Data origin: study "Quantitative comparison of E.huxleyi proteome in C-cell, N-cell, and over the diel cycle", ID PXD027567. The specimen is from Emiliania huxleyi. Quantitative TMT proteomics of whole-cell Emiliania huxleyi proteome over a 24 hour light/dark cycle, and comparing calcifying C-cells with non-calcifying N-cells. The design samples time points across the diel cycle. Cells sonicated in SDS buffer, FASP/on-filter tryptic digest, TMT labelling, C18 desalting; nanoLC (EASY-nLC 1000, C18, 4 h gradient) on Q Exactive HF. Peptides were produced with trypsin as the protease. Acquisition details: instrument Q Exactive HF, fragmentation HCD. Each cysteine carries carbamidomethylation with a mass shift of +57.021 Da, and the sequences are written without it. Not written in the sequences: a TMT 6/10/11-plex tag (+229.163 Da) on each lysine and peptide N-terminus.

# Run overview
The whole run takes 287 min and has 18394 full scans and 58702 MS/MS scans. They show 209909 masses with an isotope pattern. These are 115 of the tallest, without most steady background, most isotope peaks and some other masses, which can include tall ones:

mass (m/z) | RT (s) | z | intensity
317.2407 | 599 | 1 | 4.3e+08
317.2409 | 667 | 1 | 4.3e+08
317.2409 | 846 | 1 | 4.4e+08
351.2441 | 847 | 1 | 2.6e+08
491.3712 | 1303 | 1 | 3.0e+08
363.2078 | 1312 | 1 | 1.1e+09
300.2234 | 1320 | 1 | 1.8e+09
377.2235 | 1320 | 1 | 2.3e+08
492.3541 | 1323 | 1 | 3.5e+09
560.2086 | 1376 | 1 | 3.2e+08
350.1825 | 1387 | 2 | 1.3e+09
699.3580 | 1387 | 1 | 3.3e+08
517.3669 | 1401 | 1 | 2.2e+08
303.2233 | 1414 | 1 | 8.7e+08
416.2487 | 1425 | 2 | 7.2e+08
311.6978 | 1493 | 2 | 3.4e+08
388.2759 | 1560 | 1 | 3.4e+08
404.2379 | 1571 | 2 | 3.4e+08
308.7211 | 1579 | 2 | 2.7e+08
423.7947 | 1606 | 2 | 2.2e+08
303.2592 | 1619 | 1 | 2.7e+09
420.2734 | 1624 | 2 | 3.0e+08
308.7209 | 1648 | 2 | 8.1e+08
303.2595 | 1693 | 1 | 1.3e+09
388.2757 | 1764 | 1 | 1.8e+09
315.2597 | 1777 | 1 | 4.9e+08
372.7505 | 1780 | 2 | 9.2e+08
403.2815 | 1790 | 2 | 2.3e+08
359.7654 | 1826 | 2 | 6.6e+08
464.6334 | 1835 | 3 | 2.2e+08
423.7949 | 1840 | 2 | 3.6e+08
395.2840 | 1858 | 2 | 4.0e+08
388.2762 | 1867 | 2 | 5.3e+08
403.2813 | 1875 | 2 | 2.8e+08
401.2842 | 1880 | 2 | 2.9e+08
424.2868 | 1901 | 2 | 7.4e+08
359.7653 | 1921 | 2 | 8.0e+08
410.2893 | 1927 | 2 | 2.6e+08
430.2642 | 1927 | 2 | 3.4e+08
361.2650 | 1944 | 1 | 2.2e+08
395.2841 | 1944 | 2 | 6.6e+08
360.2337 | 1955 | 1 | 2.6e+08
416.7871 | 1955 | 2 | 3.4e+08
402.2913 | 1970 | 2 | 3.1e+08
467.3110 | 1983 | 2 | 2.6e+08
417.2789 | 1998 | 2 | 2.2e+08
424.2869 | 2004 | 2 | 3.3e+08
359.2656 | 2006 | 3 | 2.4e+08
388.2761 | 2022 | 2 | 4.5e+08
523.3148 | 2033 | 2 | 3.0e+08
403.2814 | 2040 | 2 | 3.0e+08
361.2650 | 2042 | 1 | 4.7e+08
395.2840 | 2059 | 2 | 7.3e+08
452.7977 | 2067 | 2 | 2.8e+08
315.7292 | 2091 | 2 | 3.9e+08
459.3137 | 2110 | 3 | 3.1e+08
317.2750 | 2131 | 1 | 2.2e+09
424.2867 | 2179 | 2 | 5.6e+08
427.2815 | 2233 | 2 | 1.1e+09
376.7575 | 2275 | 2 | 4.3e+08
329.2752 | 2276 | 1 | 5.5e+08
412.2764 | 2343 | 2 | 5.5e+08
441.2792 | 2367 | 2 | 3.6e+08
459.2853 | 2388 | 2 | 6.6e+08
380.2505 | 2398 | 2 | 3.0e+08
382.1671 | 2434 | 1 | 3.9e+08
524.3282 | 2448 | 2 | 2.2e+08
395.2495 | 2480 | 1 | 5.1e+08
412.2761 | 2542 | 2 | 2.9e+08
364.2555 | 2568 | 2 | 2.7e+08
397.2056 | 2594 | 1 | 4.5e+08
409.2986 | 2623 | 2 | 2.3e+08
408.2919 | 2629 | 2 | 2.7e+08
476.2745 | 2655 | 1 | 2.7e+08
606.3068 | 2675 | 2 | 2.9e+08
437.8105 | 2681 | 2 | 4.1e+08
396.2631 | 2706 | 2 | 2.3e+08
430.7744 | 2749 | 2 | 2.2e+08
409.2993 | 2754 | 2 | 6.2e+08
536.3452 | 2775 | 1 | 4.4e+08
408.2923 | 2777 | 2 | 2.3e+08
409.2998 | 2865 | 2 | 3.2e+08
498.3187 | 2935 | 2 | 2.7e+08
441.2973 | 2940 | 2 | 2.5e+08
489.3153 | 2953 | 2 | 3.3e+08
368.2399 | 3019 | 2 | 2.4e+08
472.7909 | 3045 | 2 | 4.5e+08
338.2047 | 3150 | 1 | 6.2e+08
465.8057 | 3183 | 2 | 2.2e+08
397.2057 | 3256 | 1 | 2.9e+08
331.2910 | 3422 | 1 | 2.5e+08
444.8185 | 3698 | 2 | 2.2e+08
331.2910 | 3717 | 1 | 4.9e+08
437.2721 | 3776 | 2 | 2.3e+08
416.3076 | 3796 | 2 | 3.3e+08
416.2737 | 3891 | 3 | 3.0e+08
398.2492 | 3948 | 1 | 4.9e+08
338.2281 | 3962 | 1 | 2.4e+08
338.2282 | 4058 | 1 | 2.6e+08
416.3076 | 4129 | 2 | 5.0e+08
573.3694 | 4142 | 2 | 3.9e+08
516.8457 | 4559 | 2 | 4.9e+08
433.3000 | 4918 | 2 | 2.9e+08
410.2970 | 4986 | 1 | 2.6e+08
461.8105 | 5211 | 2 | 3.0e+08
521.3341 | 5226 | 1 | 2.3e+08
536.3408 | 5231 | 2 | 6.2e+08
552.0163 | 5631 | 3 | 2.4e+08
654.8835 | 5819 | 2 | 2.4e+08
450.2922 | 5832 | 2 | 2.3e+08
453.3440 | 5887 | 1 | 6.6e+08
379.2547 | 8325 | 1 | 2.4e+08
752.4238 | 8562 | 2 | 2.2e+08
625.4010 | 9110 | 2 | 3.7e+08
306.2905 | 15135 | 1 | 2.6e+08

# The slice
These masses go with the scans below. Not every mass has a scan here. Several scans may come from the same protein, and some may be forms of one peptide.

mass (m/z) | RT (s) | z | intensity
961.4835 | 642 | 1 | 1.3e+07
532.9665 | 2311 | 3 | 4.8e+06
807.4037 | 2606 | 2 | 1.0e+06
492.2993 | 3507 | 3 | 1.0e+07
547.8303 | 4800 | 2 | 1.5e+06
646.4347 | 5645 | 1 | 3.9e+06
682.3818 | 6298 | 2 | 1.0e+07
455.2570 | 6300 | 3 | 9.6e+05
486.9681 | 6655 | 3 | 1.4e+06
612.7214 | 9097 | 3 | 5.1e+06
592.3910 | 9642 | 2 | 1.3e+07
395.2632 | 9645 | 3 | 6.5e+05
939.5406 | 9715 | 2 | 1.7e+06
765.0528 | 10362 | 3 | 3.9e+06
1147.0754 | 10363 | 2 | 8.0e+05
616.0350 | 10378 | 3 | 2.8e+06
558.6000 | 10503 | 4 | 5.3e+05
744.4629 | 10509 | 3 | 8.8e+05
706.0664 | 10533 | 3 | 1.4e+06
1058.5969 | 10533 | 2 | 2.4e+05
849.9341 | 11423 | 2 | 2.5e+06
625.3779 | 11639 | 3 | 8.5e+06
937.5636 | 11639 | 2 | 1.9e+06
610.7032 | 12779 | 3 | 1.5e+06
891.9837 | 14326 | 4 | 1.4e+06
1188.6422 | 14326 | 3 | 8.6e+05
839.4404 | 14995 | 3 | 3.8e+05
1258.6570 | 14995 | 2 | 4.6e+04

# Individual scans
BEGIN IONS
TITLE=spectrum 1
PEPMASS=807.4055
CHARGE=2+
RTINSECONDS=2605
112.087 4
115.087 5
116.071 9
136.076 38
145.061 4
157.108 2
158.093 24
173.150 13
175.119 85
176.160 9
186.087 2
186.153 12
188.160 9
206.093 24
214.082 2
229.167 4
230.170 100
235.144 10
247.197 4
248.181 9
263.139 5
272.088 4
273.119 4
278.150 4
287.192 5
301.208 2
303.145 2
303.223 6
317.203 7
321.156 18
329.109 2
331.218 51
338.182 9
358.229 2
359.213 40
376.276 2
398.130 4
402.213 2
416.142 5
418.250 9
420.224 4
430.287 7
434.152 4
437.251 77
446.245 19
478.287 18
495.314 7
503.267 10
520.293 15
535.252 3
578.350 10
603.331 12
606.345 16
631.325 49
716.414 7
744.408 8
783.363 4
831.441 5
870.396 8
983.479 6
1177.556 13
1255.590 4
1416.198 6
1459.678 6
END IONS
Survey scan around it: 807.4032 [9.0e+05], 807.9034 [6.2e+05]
Possible peptides:
* ESGQLSGSSDVYR, 0.99
Ion assignments: 230.170 [cleaved tag] | 175.119 [y1] | 437.251 [y3] | 331.218 [a1] | 631.325 [b4] | 359.213 [b1] | 136.076 [immonium Y] | 158.093 [y1-NH3] | 446.245 [b2] | 321.156 [y2-NH3] | 1177.556 [b10] | 603.331 [a4] | 503.267 [b3] | 235.144 [internal VY-CO] | 338.182 [y2] | 418.250 [a2] | 870.396 [y8] | 744.408 [b5] | 716.414 [a5] | 983.479 [y9] | 831.441 [b6] | 263.139 [internal VY] | 112.087 [immonium R-NH3] | 420.224 [y3-NH3] | 273.119 [internal SGQ] | 1255.590 [y12] | 145.061 [internal SG] | 783.363 [y7] | 535.252 [y4-NH3] | 157.108 [y1-H2O] | 186.087 [internal GQ]

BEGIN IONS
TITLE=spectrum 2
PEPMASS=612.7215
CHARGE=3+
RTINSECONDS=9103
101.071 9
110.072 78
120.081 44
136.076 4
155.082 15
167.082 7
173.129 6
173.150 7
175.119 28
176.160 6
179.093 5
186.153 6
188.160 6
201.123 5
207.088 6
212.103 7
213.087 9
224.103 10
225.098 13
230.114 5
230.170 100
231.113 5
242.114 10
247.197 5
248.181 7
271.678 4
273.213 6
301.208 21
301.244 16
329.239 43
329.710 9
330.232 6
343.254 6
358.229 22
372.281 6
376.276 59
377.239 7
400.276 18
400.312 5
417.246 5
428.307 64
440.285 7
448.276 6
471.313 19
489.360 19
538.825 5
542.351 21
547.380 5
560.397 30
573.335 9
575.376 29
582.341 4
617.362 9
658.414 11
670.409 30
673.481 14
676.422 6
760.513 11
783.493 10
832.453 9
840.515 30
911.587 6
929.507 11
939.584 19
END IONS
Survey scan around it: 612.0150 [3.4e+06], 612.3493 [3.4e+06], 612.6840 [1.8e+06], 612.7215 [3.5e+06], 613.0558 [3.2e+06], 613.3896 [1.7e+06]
Possible peptides:
* QLAQLGVHSIAIK, 0.99
Ion assignments: 230.170 [cleaved tag] | 110.072 [immonium H] | 376.276 [y1] | 840.515 [b6] | 560.397 [y3] | 670.409 [b4] | 358.229 [b1] | 542.351 [b3] | 489.360 [y2] | 939.584 [b7] | 471.313 [b2] | 673.481 [y4] | 760.513 [y5] | 783.493 [b5] | 573.335 [b9-H2O²⁺] | 101.071 [immonium Q] | 440.285 [y6-H2O²⁺] | 330.232 [a1] | 911.587 [a7] | 538.825 [b8²⁺] | 582.341 [b9²⁺]
Looks chimeric with: VVFTQTPGSATVLER (3+), giving 175.119 [y1] | 417.246 [y3] | 428.307 [b2] | 575.376 [b3] | 617.362 [y5] | 676.422 [b4] | 832.453 [y8] | 929.507 [y9]

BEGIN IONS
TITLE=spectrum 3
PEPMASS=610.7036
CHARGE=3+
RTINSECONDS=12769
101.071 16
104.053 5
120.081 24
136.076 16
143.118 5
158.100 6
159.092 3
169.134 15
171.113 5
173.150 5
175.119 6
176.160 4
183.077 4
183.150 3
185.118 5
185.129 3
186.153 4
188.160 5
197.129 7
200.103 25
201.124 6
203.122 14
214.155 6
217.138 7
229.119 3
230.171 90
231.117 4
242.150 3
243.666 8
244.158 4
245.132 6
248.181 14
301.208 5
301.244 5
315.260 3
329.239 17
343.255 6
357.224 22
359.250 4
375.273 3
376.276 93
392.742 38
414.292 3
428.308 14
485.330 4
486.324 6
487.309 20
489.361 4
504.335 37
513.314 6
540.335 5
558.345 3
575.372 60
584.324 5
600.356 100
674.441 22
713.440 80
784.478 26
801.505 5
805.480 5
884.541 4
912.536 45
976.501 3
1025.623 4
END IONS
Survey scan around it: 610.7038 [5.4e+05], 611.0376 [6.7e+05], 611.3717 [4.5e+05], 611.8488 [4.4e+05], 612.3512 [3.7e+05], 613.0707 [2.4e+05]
Possible peptides:
* VVGDLAQLMVAQK, 0.99
Ion assignments: 600.356 [b4] | 376.276 [y1] | 230.171 [cleaved tag] | 713.440 [b5] | 575.372 [y3] | 912.536 [b7] | 504.335 [y2] | 784.478 [b6] | 200.103 [internal AQ] | 674.441 [y4] | 487.309 [y2-NH3] | 329.239 [b1] | 101.071 [immonium Q] | 203.122 [internal MV-CO] | 428.308 [b2] | 217.138 [internal LM-CO] | 245.132 [internal LM] | 201.124 [internal DL-CO] | 486.324 [y2-H2O] | 214.155 [internal QL-CO] | 805.480 [y5] | 171.113 [internal VA] | 301.244 [a1] | 143.118 [internal VA-CO] | 104.053 [immonium M] | 485.330 [b3] | 231.117 [internal MV] | 884.541 [a7] | 1025.623 [b8] | 244.158 [y2-NH3²⁺] | 359.250 [y1-NH3] | 185.129 [internal LA] | 558.345 [y3-NH3] | 229.119 [internal DL] | 242.150 [internal QL]

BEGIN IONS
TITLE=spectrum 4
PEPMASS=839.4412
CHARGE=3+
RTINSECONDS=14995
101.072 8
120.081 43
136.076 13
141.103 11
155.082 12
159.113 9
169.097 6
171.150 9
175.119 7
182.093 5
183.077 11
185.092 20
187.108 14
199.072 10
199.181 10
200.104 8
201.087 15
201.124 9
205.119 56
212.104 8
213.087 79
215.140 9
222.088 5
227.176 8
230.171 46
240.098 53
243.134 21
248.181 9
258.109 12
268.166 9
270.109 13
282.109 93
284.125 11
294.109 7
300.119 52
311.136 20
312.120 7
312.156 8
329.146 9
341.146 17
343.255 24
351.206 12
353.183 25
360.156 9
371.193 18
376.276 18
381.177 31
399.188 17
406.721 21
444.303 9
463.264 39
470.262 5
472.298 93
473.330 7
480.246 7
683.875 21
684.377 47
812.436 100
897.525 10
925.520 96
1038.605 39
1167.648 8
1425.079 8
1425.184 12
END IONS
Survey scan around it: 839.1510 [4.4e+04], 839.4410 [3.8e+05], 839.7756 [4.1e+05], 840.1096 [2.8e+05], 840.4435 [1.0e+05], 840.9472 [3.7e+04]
Possible peptides:
* LEPDQLIEQAESLAFPDSVVS, 0.90
Ion assignments: 812.436 [b5] | 925.520 [b6] | 472.298 [b2] | 282.109 [internal PDS-H2O] | 205.119 [y2] | 300.119 [internal PDS] | 684.377 [b4] | 230.171 [cleaved tag] | 120.081 [immonium F] | 1038.605 [b7] | 353.183 [internal IEQ-H2O] | 343.255 [b1] | 311.136 [internal EQA-H2O] | 371.193 [internal IEQ] | 399.188 [internal PDSV] | 341.146 [internal PDQ] | 187.108 [y2-H2O] | 897.525 [a6] | 329.146 [internal EQA] | 444.303 [a2] | 360.156 [internal FPD] | 101.072 [immonium Q] | 1167.648 [b8] | 470.262 [internal DQLI]

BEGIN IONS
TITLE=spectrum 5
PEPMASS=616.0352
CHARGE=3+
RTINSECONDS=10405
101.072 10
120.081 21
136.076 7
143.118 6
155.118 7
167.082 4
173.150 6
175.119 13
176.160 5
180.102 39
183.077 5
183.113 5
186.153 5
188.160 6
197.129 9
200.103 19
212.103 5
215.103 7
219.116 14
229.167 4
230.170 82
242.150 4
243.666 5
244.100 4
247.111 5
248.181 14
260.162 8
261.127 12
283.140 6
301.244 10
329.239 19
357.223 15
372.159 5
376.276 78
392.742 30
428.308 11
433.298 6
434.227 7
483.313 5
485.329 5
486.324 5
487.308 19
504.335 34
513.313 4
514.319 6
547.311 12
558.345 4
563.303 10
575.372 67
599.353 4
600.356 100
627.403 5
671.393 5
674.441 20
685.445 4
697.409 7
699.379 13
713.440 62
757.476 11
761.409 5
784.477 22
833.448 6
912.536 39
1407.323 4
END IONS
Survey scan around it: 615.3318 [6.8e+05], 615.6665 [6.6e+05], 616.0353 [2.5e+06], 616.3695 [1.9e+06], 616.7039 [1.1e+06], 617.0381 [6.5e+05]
Against scan 3, the neutral mass is about 15.99 Da heavier. The peaks in common include scan 3's b4, b5, b6, b7, y1, y2, y3 and y4.
Possible peptides:
* VVGDLAQLM(ox)VAQK, 0.99
Ion assignments: 600.356 [b4] | 230.170 [cleaved tag] | 376.276 [y1] | 575.372 [y3] | 713.440 [b5] | 912.536 [b7] | 504.335 [y2] | 784.477 [b6] | 674.441 [y4] | 487.308 [y2-NH3] | 200.103 [internal AQ] | 329.239 [b1] | 219.116 [internal M(ox)V-CO] | 261.127 [internal LM(ox)] | 428.308 [b2] | 757.476 [y5-CH4SO] | 301.244 [a1] | 101.072 [immonium Q] | 247.111 [internal M(ox)V] | 486.324 [y2-H2O] | 485.329 [b3] | 558.345 [y3-NH3] | 242.150 [internal QL] | 685.445 [a5]

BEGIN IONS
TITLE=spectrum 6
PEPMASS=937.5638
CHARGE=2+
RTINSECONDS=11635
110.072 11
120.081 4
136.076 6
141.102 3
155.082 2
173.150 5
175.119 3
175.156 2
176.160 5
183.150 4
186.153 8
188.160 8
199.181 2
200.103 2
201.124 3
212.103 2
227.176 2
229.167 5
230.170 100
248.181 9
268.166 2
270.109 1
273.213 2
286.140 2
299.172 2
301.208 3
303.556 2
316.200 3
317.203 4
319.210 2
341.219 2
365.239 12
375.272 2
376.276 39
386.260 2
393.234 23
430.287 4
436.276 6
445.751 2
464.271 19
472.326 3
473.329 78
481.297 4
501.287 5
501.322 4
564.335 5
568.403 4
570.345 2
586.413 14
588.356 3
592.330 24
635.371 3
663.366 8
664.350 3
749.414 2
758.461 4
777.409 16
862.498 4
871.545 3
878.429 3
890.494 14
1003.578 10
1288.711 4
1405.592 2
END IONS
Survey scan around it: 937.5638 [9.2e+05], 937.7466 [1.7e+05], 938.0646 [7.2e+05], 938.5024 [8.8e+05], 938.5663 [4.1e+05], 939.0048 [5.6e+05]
Possible peptides:
* YAQANLLLGDIPK, 0.99
Ion assignments: 230.170 [cleaved tag] | 473.329 [y2] | 376.276 [y1] | 592.330 [b3] | 393.234 [b1] | 464.271 [b2] | 777.409 [b5] | 890.494 [b6] | 586.413 [y3] | 365.239 [a1] | 1003.578 [b7] | 663.366 [b4] | 436.276 [y6²⁺] | 136.076 [immonium Y] | 564.335 [a3] | 1288.711 [b10] | 862.498 [a6] | 758.461 [y5] | 568.403 [y3-H2O] | 871.545 [y6] | 635.371 [a4] | 286.140 [internal LGD] | 299.172 [internal ANL] | 200.103 [internal AQ] | 341.219 [internal NLL] | 749.414 [a5] | 199.181 [internal LL-CO] | 227.176 [internal LL]

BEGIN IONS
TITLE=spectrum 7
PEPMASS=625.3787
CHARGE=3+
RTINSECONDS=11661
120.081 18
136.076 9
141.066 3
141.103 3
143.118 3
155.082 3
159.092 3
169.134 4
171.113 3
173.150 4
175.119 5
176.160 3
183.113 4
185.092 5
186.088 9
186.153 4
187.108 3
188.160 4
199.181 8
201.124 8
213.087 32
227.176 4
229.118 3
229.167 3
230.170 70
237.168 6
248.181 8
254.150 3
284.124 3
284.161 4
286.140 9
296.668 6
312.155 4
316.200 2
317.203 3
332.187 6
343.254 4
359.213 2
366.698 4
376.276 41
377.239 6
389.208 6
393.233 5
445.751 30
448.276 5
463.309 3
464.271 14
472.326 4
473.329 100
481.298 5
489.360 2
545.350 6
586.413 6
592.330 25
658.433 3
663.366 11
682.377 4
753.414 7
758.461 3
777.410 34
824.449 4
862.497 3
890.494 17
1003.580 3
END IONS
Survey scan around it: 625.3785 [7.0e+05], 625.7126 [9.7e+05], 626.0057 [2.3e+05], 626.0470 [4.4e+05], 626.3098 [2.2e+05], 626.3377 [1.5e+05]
The same neutral mass as scan 6, at another charge and at about the same time. The peaks in common include that scan's b4, b5, b6, b7, y1, y2, y3 and y5.
Possible peptides:
* YAQANLLLGDIPK, 0.99
Ion assignments: 473.329 [y2] | 230.170 [cleaved tag] | 376.276 [y1] | 777.410 [b5] | 592.330 [b3] | 890.494 [b6] | 464.271 [b2] | 663.366 [b4] | 286.140 [internal LGD] | 136.076 [immonium Y] | 186.088 [internal AN] | 199.181 [internal LL-CO] | 201.124 [internal DI-CO] | 237.168 [y2²⁺] | 586.413 [y3] | 393.233 [b1] | 227.176 [internal LL] | 1003.580 [b7] | 171.113 [internal LG] | 229.118 [internal DI] | 758.461 [y5] | 143.118 [internal LG-CO] | 862.497 [a6]

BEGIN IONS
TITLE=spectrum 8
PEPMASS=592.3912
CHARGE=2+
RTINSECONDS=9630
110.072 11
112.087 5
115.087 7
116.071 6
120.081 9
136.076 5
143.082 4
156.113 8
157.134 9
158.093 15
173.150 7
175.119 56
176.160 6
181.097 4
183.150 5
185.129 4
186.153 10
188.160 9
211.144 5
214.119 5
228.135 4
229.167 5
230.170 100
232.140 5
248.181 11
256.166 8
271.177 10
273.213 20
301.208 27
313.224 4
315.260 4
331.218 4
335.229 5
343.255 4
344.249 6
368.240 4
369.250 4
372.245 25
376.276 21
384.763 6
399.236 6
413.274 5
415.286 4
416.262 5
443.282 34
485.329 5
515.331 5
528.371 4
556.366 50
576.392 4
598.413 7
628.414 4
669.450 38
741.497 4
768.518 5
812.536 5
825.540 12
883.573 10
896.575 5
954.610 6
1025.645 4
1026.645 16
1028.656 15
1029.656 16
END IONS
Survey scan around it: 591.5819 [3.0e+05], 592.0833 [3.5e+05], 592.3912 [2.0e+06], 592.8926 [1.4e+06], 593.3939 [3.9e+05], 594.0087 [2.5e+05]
Possible peptides:
* AAALLVGAIR, 0.99
Ion assignments: 230.170 [cleaved tag] | 175.119 [y1] | 556.366 [b4] | 669.450 [b5] | 443.282 [b3] | 301.208 [b1] | 372.245 [b2] | 273.213 [a1] | 158.093 [y1-NH3] | 825.540 [b7] | 883.573 [y9] | 271.177 [y2-NH3] | 157.134 [internal AL-CO] | 256.166 [internal AAL] | 115.087 [internal AA-CO] | 344.249 [a2] | 399.236 [y4-NH3] | 416.262 [y4] | 515.331 [y5] | 112.087 [immonium R-NH3] | 768.518 [b6] | 896.575 [b8] | 812.536 [y8] | 228.135 [internal VGA] | 415.286 [a3] | 528.371 [a4] | 369.250 [internal AALL] | 143.082 [internal AA] | 185.129 [internal AL] | 628.414 [y6] | 741.497 [y7]

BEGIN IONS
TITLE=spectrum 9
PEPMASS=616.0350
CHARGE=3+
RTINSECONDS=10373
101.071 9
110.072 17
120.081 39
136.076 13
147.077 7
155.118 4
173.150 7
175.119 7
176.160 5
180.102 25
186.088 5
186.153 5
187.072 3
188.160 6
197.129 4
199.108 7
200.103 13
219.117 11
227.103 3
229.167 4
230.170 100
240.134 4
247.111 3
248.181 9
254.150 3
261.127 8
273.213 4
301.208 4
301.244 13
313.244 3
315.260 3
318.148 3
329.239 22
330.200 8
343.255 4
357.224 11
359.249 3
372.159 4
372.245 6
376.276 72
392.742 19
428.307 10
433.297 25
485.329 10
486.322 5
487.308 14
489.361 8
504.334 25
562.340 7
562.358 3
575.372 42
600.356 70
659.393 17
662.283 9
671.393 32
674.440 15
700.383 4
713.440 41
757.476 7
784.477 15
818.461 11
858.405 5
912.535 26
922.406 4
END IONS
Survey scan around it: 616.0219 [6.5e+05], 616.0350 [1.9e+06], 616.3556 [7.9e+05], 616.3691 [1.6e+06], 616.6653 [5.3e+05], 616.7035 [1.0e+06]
Same precursor as scan 5. The peaks in common include that scan's b4, b5, b6, b7, y1, y2, y3 and y4.
Possible peptides:
* VVGDLAQLM(ox)VAQK, 0.99
Ion assignments: 230.170 [cleaved tag] | 376.276 [y1] | 600.356 [b4] | 575.372 [y3] | 713.440 [b5] | 912.535 [b7] | 504.334 [y2] | 329.239 [b1] | 784.477 [b6] | 674.440 [y4] | 487.308 [y2-NH3] | 301.244 [a1] | 200.103 [internal AQ] | 219.117 [internal M(ox)V-CO] | 485.329 [b3] | 428.307 [b2] | 101.071 [immonium Q] | 261.127 [internal LM(ox)] | 757.476 [y5-CH4SO] | 486.322 [y2-H2O] | 359.249 [y1-NH3] | 247.111 [internal M(ox)V] | 318.148 [internal M(ox)VA]
Looks chimeric with: AAIADFIAGQPEGK (3+), giving 372.245 [b2] | 433.297 [y2] | 562.340 [y3] | 659.393 [y4] | 671.393 [b5] | 818.461 [b6]

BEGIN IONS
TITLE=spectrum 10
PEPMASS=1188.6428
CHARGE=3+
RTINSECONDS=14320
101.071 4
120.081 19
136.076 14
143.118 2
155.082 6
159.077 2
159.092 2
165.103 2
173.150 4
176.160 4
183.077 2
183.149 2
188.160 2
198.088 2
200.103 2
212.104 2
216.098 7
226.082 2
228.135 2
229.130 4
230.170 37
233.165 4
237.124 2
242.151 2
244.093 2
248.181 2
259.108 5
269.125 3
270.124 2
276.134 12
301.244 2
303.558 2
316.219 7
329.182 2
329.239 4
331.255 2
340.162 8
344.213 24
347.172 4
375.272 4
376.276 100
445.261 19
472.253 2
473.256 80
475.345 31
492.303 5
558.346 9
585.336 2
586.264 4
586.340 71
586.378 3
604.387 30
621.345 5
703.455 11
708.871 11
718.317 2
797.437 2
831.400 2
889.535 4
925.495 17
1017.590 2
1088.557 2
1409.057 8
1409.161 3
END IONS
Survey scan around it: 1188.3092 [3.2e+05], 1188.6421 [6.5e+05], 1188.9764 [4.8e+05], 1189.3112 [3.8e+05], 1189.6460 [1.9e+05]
Possible peptides:
* NEIPGGQYTNLLFQASQLGLGDQWVEVK via the M+1 peak, 0.90
Ion assignments: 376.276 [y1] | 473.256 [b2] | 586.340 [b3] | 230.170 [cleaved tag] | 475.345 [y2] | 604.387 [y3] | 344.213 [b1] | 445.261 [a2] | 120.081 [immonium F] | 925.495 [b7] | 136.076 [immonium Y] | 276.134 [internal FQ] | 703.455 [y4] | 558.346 [a3] | 340.162 [internal PGGQ] | 216.098 [internal TN] | 316.219 [a1] | 155.082 [internal PG] | 347.172 [internal FQA] | 889.535 [y5] | 101.071 [immonium Q] | 586.378 [y3-H2O] | 198.088 [internal TN-H2O] | 242.151 [internal QL] | 212.104 [internal PGG] | 1088.557 [b8] | 200.103 [internal QA] | 329.182 [internal TNL] | 1017.590 [y6] | 228.135 [internal NL] | 797.437 [b6] | 159.077 [internal AS] | 159.092 [immonium W] | 244.093 [internal DQ]

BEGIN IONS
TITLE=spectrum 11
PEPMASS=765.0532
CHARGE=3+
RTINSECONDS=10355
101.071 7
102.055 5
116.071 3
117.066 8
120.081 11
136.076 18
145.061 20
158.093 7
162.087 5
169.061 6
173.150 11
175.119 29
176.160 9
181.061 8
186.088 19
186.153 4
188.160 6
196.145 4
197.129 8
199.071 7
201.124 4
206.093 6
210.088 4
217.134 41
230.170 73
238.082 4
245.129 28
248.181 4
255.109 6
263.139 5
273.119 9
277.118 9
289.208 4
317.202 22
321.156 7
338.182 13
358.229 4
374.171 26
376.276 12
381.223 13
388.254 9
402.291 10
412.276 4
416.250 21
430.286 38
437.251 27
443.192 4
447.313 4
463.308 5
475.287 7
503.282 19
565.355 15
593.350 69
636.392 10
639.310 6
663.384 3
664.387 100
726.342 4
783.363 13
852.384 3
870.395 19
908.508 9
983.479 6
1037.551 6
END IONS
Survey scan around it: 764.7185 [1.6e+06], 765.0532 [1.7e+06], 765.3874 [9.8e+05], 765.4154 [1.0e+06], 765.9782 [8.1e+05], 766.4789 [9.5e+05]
Possible peptides:
* SLYAPFESGQLSGSSDVYR via the M+1 peak, 0.99
Ion assignments: 664.387 [b4] | 230.170 [cleaved tag] | 593.350 [b3] | 217.134 [internal PF-CO] | 430.286 [b2] | 175.119 [y1] | 245.129 [internal PF] | 437.251 [y3] | 374.171 [internal PFE] | 317.202 [b1] | 145.061 [internal SG] | 186.088 [internal GQ] | 870.395 [y8] | 136.076 [immonium Y] | 565.355 [a3] | 783.363 [y7] | 338.182 [y2] | 120.081 [immonium F] | 402.291 [a2] | 636.392 [a4] | 908.508 [b6] | 273.119 [internal SGQ] | 277.118 [internal FE] | 117.066 [internal SG-CO] | 101.071 [immonium Q] | 158.093 [y1-NH3] | 321.156 [y2-NH3] | 1037.551 [b7] | 983.479 [y9] | 255.109 [internal SGQ-H2O] | 639.310 [y5] | 102.055 [immonium E] | 263.139 [internal VY] | 201.124 [internal LS] | 726.342 [y6] | 412.276 [b2-H2O] | 289.208 [a1] | 852.384 [y8-H2O]

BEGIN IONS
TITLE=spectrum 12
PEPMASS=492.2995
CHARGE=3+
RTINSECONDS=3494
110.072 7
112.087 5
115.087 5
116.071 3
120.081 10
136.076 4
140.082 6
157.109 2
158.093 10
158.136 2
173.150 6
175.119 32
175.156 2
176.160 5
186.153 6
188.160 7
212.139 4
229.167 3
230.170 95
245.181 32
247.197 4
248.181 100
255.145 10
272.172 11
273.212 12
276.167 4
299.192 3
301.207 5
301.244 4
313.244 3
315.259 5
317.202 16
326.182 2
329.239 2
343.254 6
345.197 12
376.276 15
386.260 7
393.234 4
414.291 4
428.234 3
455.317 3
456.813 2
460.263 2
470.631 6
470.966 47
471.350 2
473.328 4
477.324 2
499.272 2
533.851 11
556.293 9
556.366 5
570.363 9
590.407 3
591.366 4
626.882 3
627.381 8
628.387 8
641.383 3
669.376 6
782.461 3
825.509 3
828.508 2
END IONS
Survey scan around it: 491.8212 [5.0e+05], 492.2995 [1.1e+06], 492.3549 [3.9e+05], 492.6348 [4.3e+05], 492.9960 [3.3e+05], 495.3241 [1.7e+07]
Possible peptides:
* DM(ox)AGLLKPR, 0.90
Ion assignments: 230.170 [cleaved tag] | 470.966 [precursor-CH4SO³⁺] | 175.119 [y1] | 317.202 [a1] | 345.197 [b1] | 272.172 [y2] | 255.145 [y2-NH3] | 158.093 [y1-NH3] | 556.293 [b4-CH4SO] | 669.376 [b5-CH4SO] | 112.087 [immonium R-NH3] | 428.234 [b2-CH4SO] | 782.461 [b6-CH4SO] | 157.109 [y1-H2O] | 456.813 [y6²⁺] | 499.272 [b3-CH4SO]

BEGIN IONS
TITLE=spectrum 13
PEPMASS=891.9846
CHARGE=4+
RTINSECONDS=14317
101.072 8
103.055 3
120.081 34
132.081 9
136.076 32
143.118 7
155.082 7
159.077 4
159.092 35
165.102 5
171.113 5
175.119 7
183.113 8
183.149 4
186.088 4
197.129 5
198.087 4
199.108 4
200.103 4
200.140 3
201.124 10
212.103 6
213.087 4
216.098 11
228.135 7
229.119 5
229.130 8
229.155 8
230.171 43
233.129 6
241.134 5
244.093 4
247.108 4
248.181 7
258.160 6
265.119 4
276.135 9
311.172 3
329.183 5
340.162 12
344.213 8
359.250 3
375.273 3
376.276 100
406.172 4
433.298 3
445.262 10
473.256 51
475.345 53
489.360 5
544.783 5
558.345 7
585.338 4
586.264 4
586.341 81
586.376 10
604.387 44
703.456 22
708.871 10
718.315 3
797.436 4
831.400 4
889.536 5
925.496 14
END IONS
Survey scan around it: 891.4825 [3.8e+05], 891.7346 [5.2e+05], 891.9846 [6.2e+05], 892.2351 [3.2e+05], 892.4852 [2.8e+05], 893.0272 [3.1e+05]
Possible peptides:
* NEIPGGQYTNLLFQASQLGLGDQWVEVK via the M+2 peak, 0.90
Ion assignments: 376.276 [y1] | 586.341 [b3] | 475.345 [y2] | 473.256 [b2] | 604.387 [y3] | 230.171 [cleaved tag] | 159.092 [immonium W] | 120.081 [immonium F] | 136.076 [immonium Y] | 703.456 [y4] | 925.496 [b7] | 340.162 [internal PGGQ] | 216.098 [internal TN] | 586.376 [y3-H2O] | 201.124 [internal VE-CO] | 445.262 [a2] | 276.135 [internal FQ] | 101.072 [immonium Q] | 344.213 [b1] | 155.082 [internal PG] | 143.118 [internal LG-CO] | 228.135 [internal NL] | 558.345 [a3] | 212.103 [internal PGG] | 171.113 [internal LG] | 229.119 [internal VE] | 329.183 [internal TNL] | 889.536 [y5] | 244.093 [internal DQ] | 198.087 [internal TN-H2O] | 247.108 [internal YT-H2O] | 159.077 [internal AS] | 200.103 [internal QA] | 797.436 [b6] | 265.119 [internal YT] | 186.088 [internal GQ] | 406.172 [internal GGQY] | 311.172 [internal TNL-H2O] | 200.140 [internal NL-CO] | 359.250 [y1-NH3]

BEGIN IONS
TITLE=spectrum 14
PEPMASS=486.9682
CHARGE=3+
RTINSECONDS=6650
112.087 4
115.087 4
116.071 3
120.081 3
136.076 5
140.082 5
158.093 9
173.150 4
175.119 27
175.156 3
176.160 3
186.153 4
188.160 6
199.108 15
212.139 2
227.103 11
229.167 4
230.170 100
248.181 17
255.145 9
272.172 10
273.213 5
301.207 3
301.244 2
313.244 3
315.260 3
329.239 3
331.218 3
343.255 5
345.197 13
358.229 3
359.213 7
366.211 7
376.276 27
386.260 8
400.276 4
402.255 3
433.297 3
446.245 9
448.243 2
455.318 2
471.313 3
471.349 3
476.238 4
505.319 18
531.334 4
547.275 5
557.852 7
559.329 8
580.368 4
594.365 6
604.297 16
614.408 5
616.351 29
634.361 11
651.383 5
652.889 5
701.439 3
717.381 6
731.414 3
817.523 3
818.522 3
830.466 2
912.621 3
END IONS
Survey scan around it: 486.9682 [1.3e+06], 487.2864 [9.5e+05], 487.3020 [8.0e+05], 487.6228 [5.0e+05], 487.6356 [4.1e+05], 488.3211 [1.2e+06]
Relative to scan 12, the neutral mass is about 15.99 Da lighter. Recurring here: that scan's b1, y1 and y2.
Possible peptides:
* DMAGLLKPR, 0.99
Ion assignments: 230.170 [cleaved tag] | 175.119 [y1] | 604.297 [b4] | 345.197 [b1] | 272.172 [y2] | 158.093 [y1-NH3] | 255.145 [y2-NH3] | 557.852 [y8²⁺] | 717.381 [b5] | 594.365 [b7²⁺] | 547.275 [b3] | 476.238 [b2] | 112.087 [immonium R-NH3] | 912.621 [y6] | 830.466 [b6] | 448.243 [a2]

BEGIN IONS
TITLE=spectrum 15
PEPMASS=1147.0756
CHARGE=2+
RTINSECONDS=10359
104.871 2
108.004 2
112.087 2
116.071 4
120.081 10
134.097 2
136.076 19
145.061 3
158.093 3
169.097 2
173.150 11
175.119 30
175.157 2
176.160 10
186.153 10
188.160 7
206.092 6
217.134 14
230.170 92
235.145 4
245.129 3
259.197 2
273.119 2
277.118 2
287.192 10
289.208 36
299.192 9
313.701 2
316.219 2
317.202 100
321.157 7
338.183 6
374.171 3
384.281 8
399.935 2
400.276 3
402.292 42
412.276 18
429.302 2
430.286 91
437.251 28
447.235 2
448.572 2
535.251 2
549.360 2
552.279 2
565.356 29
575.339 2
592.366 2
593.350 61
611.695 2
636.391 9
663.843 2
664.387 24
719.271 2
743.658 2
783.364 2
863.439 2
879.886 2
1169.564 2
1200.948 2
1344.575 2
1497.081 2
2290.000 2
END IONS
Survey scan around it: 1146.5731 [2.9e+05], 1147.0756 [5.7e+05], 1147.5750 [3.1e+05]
Possible peptides:
* SLYAPFESGQLSGSSDVYR via the M+1 peak, 0.99
Ion assignments: 317.202 [b1] | 230.170 [cleaved tag] | 430.286 [b2] | 593.350 [b3] | 402.292 [a2] | 289.208 [a1] | 175.119 [y1] | 565.356 [a3] | 437.251 [y3] | 664.387 [b4] | 136.076 [immonium Y] | 412.276 [b2-H2O] | 217.134 [internal PF-CO] | 120.081 [immonium F] | 636.391 [a4] | 321.157 [y2-NH3] | 338.183 [y2] | 245.129 [internal PF] | 158.093 [y1-NH3] | 374.171 [internal PFE] | 145.061 [internal SG] | 277.118 [internal FE] | 535.251 [y4-NH3] | 273.119 [internal SGQ] | 169.097 [internal AP] | 552.279 [y4] | 575.339 [b3-H2O] | 112.087 [immonium R-NH3] | 783.364 [y7]

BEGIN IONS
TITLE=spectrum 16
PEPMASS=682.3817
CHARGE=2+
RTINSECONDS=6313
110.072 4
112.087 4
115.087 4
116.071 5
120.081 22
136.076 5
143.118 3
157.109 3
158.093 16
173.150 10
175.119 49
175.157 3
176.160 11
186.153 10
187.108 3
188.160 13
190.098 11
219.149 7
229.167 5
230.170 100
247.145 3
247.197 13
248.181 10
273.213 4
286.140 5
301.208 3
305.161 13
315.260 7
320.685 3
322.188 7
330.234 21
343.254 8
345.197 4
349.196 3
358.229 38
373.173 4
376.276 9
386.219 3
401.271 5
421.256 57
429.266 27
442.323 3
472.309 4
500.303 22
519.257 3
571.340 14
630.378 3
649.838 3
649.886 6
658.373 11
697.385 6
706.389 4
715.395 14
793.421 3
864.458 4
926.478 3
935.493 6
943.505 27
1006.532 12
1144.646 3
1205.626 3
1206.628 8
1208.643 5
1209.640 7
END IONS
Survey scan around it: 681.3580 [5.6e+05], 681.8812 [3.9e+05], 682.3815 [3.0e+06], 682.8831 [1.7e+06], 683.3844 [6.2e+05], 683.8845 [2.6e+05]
Possible peptides:
* QAAASGIDVFR, 0.99
Ion assignments: 230.170 [cleaved tag] | 421.256 [y3] | 175.119 [y1] | 358.229 [b1] | 943.505 [b8] | 429.266 [b2] | 120.081 [immonium F] | 500.303 [b3] | 330.234 [a1] | 158.093 [y1-NH3] | 571.340 [b4] | 715.395 [b6] | 305.161 [y2-NH3] | 1006.532 [y10] | 658.373 [b5] | 322.188 [y2] | 219.149 [internal VF-CO] | 697.385 [b6-H2O] | 935.493 [y9] | 286.140 [internal GID] | 401.271 [a2] | 373.173 [internal SGID] | 472.309 [a3] | 864.458 [y8] | 706.389 [y6] | 112.087 [immonium R-NH3] | 519.257 [y4-NH3] | 247.145 [internal VF] | 793.421 [y7] | 630.378 [a5] | 157.109 [y1-H2O] | 926.478 [b8-NH3]

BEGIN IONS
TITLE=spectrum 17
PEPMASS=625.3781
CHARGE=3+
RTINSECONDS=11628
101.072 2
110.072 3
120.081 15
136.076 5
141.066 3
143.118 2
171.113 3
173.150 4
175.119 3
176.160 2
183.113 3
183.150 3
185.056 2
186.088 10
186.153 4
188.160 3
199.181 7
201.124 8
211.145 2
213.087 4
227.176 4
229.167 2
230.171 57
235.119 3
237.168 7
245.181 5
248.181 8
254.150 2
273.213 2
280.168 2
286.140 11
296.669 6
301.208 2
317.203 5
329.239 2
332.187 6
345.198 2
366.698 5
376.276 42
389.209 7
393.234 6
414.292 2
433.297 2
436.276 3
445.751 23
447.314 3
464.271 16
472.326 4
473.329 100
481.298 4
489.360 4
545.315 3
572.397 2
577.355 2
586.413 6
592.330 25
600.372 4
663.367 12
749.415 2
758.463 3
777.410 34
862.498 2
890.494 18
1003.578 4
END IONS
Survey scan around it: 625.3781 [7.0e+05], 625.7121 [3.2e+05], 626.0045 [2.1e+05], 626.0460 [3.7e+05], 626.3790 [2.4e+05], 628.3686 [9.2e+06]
Same neutral mass as scan 6, in a different charge state and at about the same time. Shared peaks include scan 6's b5, b6, b7, y1, y2, y3, y5 and y6²⁺.
Possible peptides:
* YAQANLLLGDIPK, 0.99
Ion assignments: 473.329 [y2] | 230.171 [cleaved tag] | 376.276 [y1] | 777.410 [b5] | 592.330 [b3] | 890.494 [b6] | 464.271 [b2] | 663.367 [b4] | 286.140 [internal LGD] | 186.088 [internal AN] | 237.168 [y2²⁺] | 199.181 [internal LL-CO] | 393.234 [b1] | 586.413 [y3] | 136.076 [immonium Y] | 227.176 [internal LL] | 1003.578 [b7] | 183.150 [internal IP-CO] | 758.463 [y5] | 171.113 [internal LG] | 436.276 [y6²⁺] | 143.118 [internal LG-CO] | 749.415 [a5] | 211.145 [internal IP] | 862.498 [a6] | 101.072 [immonium Q]

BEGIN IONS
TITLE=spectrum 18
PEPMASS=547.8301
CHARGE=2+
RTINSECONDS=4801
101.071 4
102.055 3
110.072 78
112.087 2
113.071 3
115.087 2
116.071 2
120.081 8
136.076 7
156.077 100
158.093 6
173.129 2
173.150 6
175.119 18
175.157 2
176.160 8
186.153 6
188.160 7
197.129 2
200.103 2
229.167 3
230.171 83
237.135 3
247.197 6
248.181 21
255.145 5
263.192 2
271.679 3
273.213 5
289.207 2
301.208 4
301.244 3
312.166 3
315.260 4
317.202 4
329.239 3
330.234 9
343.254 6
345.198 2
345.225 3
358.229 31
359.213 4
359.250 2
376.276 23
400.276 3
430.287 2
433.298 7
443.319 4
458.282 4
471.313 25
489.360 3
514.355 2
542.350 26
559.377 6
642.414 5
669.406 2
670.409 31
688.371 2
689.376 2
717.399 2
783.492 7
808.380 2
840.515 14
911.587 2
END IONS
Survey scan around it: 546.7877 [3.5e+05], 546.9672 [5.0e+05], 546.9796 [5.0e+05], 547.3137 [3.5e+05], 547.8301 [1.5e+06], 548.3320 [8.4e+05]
Compared with scan 2, the neutral mass is about 741.50 Da lighter. The peaks in common include that scan's b1, b2, b3, b4, b5 and b6.
Possible peptides:
* QLAQLGVH, 0.99
Ion assignments: 156.077 [y1] | 230.171 [cleaved tag] | 110.072 [immonium H] | 670.409 [b4] | 358.229 [b1] | 542.350 [b3] | 471.313 [b2] | 840.515 [b6] | 330.234 [a1] | 783.492 [b5] | 255.145 [y2] | 642.414 [a4] | 443.319 [a2] | 101.071 [immonium Q] | 237.135 [y2-H2O] | 312.166 [y3] | 200.103 [internal AQ] | 514.355 [a3]

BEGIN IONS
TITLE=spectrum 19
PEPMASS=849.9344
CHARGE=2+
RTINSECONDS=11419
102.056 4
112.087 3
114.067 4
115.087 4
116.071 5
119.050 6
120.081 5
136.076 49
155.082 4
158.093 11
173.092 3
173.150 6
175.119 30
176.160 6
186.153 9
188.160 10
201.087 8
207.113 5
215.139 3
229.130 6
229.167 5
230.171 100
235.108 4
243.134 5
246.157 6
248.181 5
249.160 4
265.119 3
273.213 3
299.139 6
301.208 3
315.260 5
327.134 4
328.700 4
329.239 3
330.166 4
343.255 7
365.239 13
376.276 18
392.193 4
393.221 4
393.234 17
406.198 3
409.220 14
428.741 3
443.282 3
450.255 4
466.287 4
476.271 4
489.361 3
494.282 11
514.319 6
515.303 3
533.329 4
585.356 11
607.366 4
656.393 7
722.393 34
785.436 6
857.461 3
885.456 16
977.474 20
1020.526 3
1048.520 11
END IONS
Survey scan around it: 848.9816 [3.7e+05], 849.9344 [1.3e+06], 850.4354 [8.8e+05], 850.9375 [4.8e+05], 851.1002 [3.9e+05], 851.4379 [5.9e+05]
Possible peptides:
* YTLDYYLEYAR, 0.99
Ion assignments: 230.171 [cleaved tag] | 136.076 [immonium Y] | 722.393 [b4] | 175.119 [y1] | 977.474 [y7] | 393.234 [b1] | 885.456 [b5] | 409.220 [y3] | 365.239 [a1] | 158.093 [y1-NH3] | 494.282 [b2] | 1048.520 [b6] | 246.157 [y2] | 229.130 [y2-NH3] | 299.139 [internal YY-CO] | 207.113 [internal YA-CO] | 243.134 [internal LE] | 392.193 [y3-NH3] | 607.366 [b3] | 466.287 [a2] | 327.134 [internal YY] | 235.108 [internal YA] | 102.056 [immonium E] | 476.271 [b2-H2O] | 330.166 [internal TLD] | 406.198 [internal YLE] | 1020.526 [a6] | 215.139 [internal TL] | 857.461 [a5] | 112.087 [immonium R-NH3]

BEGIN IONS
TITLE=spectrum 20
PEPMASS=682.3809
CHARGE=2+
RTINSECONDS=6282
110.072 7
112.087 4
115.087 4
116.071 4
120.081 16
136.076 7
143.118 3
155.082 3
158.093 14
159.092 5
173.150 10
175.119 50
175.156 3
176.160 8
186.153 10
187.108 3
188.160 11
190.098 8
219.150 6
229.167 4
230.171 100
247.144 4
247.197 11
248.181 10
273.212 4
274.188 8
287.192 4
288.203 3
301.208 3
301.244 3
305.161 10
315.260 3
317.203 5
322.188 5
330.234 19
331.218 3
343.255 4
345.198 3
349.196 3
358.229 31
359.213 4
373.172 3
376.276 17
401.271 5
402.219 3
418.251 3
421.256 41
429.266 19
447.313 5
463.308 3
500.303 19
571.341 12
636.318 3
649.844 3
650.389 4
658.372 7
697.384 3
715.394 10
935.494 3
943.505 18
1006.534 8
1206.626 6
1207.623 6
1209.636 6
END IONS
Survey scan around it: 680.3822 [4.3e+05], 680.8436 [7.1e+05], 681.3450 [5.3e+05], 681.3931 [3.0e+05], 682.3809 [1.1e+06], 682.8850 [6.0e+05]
The same precursor as scan 16. Shared peaks include that scan's b5, b6, b8, y1, y2, y3, y9 and y10.
Possible peptides:
* QAAASGIDVFR, 0.99
Ion assignments: 230.171 [cleaved tag] | 175.119 [y1] | 421.256 [y3] | 358.229 [b1] | 429.266 [b2] | 330.234 [a1] | 500.303 [b3] | 943.505 [b8] | 120.081 [immonium F] | 158.093 [y1-NH3] | 571.341 [b4] | 715.394 [b6] | 305.161 [y2-NH3] | 1006.534 [y10] | 658.372 [b5] | 219.150 [internal VF-CO] | 401.271 [a2] | 322.188 [y2] | 112.087 [immonium R-NH3] | 247.144 [internal VF] | 373.172 [internal SGID] | 935.494 [y9] | 697.384 [b6-H2O]

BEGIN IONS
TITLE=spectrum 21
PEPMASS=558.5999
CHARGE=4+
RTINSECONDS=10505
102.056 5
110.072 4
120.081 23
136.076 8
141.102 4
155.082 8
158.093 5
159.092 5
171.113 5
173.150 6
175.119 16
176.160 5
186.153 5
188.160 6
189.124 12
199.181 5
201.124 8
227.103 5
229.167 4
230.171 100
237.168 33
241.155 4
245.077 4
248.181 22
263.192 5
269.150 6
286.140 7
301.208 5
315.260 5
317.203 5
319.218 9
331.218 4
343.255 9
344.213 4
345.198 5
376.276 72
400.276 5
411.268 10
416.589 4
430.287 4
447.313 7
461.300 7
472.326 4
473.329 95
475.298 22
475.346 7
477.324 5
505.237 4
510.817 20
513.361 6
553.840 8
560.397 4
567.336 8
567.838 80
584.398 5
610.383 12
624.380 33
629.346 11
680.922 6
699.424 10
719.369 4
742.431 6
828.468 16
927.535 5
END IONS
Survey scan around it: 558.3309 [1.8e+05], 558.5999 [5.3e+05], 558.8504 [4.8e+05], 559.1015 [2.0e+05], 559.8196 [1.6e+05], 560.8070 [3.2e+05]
Relative to scan 7, the neutral mass is about 357.26 Da heavier. Shared peaks include scan 7's y1, y2 and y2²⁺.
Possible peptides:
* KYAQANLLLGDIPK, 0.99
Ion assignments: 230.171 [cleaved tag] | 473.329 [y2] | 567.838 [b6²⁺] | 376.276 [y1] | 237.168 [y2²⁺] | 624.380 [b7²⁺] | 475.298 [b4²⁺] | 510.817 [b5²⁺] | 411.268 [b3²⁺] | 136.076 [immonium Y] | 286.140 [internal LGD] | 680.922 [b8²⁺] | 171.113 [internal LG]

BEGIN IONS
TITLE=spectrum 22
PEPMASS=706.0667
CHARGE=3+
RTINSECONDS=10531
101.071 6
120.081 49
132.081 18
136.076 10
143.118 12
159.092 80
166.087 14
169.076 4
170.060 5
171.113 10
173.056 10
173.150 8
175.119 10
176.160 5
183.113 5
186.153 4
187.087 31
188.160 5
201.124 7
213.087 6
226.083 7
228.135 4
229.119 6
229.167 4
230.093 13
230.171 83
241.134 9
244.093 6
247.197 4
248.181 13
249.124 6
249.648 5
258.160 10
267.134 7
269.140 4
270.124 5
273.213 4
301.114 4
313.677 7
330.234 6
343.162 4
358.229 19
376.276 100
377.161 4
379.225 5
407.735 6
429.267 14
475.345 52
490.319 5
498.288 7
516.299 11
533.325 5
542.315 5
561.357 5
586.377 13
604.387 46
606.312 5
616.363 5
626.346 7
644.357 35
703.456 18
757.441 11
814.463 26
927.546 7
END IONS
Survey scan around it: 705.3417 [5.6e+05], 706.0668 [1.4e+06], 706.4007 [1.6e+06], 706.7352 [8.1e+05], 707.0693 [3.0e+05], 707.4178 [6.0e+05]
Possible peptides:
* QASQLGLGDQWVEVK, 0.99
Ion assignments: 376.276 [y1] | 230.171 [cleaved tag] | 159.092 [immonium W] | 475.345 [y2] | 604.387 [y3] | 644.357 [b4] | 814.463 [b6] | 358.229 [b1] | 703.456 [y4] | 429.267 [b2] | 586.377 [y3-H2O] | 143.118 [internal LG-CO] | 757.441 [b5] | 516.299 [b3] | 173.056 [internal GD] | 171.113 [internal LG] | 201.124 [internal VE-CO] | 927.546 [b7] | 498.288 [b3-H2O] | 626.346 [b4-H2O] | 244.093 [internal DQ] | 330.234 [a1] | 101.071 [immonium Q] | 229.119 [internal VE] | 616.363 [a4] | 228.135 [internal GLG] | 301.114 [internal GDQ] | 343.162 [internal GLGD]

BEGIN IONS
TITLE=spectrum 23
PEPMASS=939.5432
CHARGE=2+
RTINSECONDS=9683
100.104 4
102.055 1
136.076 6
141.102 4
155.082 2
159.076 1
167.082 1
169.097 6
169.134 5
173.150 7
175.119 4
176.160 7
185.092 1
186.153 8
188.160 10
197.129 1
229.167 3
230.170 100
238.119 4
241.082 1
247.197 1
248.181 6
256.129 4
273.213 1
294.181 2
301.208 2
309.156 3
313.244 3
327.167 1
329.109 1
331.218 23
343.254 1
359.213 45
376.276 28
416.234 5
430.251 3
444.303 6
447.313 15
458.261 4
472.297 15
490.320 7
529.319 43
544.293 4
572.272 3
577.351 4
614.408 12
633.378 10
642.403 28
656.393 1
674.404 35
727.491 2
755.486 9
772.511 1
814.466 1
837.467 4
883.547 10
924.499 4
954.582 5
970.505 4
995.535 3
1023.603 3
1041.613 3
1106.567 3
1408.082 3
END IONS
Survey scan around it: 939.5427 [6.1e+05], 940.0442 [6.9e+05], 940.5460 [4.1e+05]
Possible peptides:
* ELGLLQASYPSNK, 0.99
Ion assignments: 230.170 [cleaved tag] | 359.213 [b1] | 529.319 [b3] | 674.404 [y4] | 376.276 [y1] | 642.403 [b4] | 331.218 [a1] | 472.297 [b2] | 614.408 [a4] | 883.547 [b6] | 755.486 [b5] | 490.320 [y2] | 136.076 [immonium Y] | 444.303 [a2] | 954.582 [b7] | 577.351 [y3] | 924.499 [y6] | 837.467 [y5] | 995.535 [y7] | 1041.613 [b8] | 1023.603 [b8-H2O] | 1106.567 [y8-NH3] | 727.491 [a5] | 167.082 [internal PS-H2O] | 656.393 [y4-H2O] | 102.055 [immonium E] | 185.092 [internal PS] | 159.076 [internal AS]

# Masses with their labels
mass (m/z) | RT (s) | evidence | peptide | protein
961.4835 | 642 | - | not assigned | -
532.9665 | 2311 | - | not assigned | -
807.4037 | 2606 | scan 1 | ESGQLSGSSDVYR | pyruvate carboxylase (A0A7S3SBE0)
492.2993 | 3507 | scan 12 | DM(ox)AGLLKPR | pyruvate carboxylase (A0A7S3SBE0)
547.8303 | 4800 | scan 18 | QLAQLGVH | pyruvate carboxylase (A0A7S3SBE0)
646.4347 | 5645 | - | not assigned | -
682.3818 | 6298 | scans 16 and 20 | QAAASGIDVFR | pyruvate carboxylase (A0A7S3SBE0)
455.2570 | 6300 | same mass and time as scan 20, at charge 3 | QAAASGIDVFR | pyruvate carboxylase (A0A7S3SBE0)
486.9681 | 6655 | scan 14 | DMAGLLKPR | pyruvate carboxylase (A0A7S3SBE0)
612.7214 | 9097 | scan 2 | QLAQLGVHSIAIK | pyruvate carboxylase (A0A7S3SBE0)
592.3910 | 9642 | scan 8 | AAALLVGAIR | pyruvate carboxylase (A0A7S3SBE0)
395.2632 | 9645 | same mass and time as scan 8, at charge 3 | AAALLVGAIR | pyruvate carboxylase (A0A7S3SBE0)
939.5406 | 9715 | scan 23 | ELGLLQASYPSNK | pyruvate carboxylase (A0A7S3SBE0)
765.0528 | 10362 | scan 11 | SLYAPFESGQLSGSSDVYR via the M+1 peak | pyruvate carboxylase (A0A7S3SBE0)
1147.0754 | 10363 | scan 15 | SLYAPFESGQLSGSSDVYR via the M+1 peak | pyruvate carboxylase (A0A7S3SBE0)
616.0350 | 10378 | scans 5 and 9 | VVGDLAQLM(ox)VAQK | pyruvate carboxylase (A0A7S3SBE0)
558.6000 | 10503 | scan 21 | KYAQANLLLGDIPK | pyruvate carboxylase (A0A7S3SBE0)
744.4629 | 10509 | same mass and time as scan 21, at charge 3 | KYAQANLLLGDIPK | pyruvate carboxylase (A0A7S3SBE0)
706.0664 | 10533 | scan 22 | QASQLGLGDQWVEVK | pyruvate carboxylase (A0A7S3SBE0)
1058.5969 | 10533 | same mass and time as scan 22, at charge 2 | QASQLGLGDQWVEVK | pyruvate carboxylase (A0A7S3SBE0)
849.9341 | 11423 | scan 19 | YTLDYYLEYAR | pyruvate carboxylase (A0A7S3SBE0)
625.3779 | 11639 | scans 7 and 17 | YAQANLLLGDIPK | pyruvate carboxylase (A0A7S3SBE0)
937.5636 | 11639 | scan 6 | YAQANLLLGDIPK | pyruvate carboxylase (A0A7S3SBE0)
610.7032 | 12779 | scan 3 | VVGDLAQLMVAQK | pyruvate carboxylase (A0A7S3SBE0)
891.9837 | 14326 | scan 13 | NEIPGGQYTNLLFQASQLGLGDQWVEVK via the M+2 peak | pyruvate carboxylase (A0A7S3SBE0)
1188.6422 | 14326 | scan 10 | NEIPGGQYTNLLFQASQLGLGDQWVEVK via the M+1 peak | pyruvate carboxylase (A0A7S3SBE0)
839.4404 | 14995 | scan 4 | LEPDQLIEQAESLAFPDSVVS | pyruvate carboxylase (A0A7S3SBE0)
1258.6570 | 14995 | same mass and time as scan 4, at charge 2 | LEPDQLIEQAESLAFPDSVVS | pyruvate carboxylase (A0A7S3SBE0)

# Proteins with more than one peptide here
- Scans 1, 2, 3, 4, 5, 6, 7, 8, 9, 10, 11, 12, 13, 14, 15, 16, 17, 18, 19, 20, 21, 22 and 23: 15 peptides of pyruvate carboxylase (EHUX00137_LOCUS17370, A0A7S3SBE0). These scans cover residues 756-766, 809-851, 934-980, 982-995, 1002-1035 and 1085-1097 of its 1297 residues.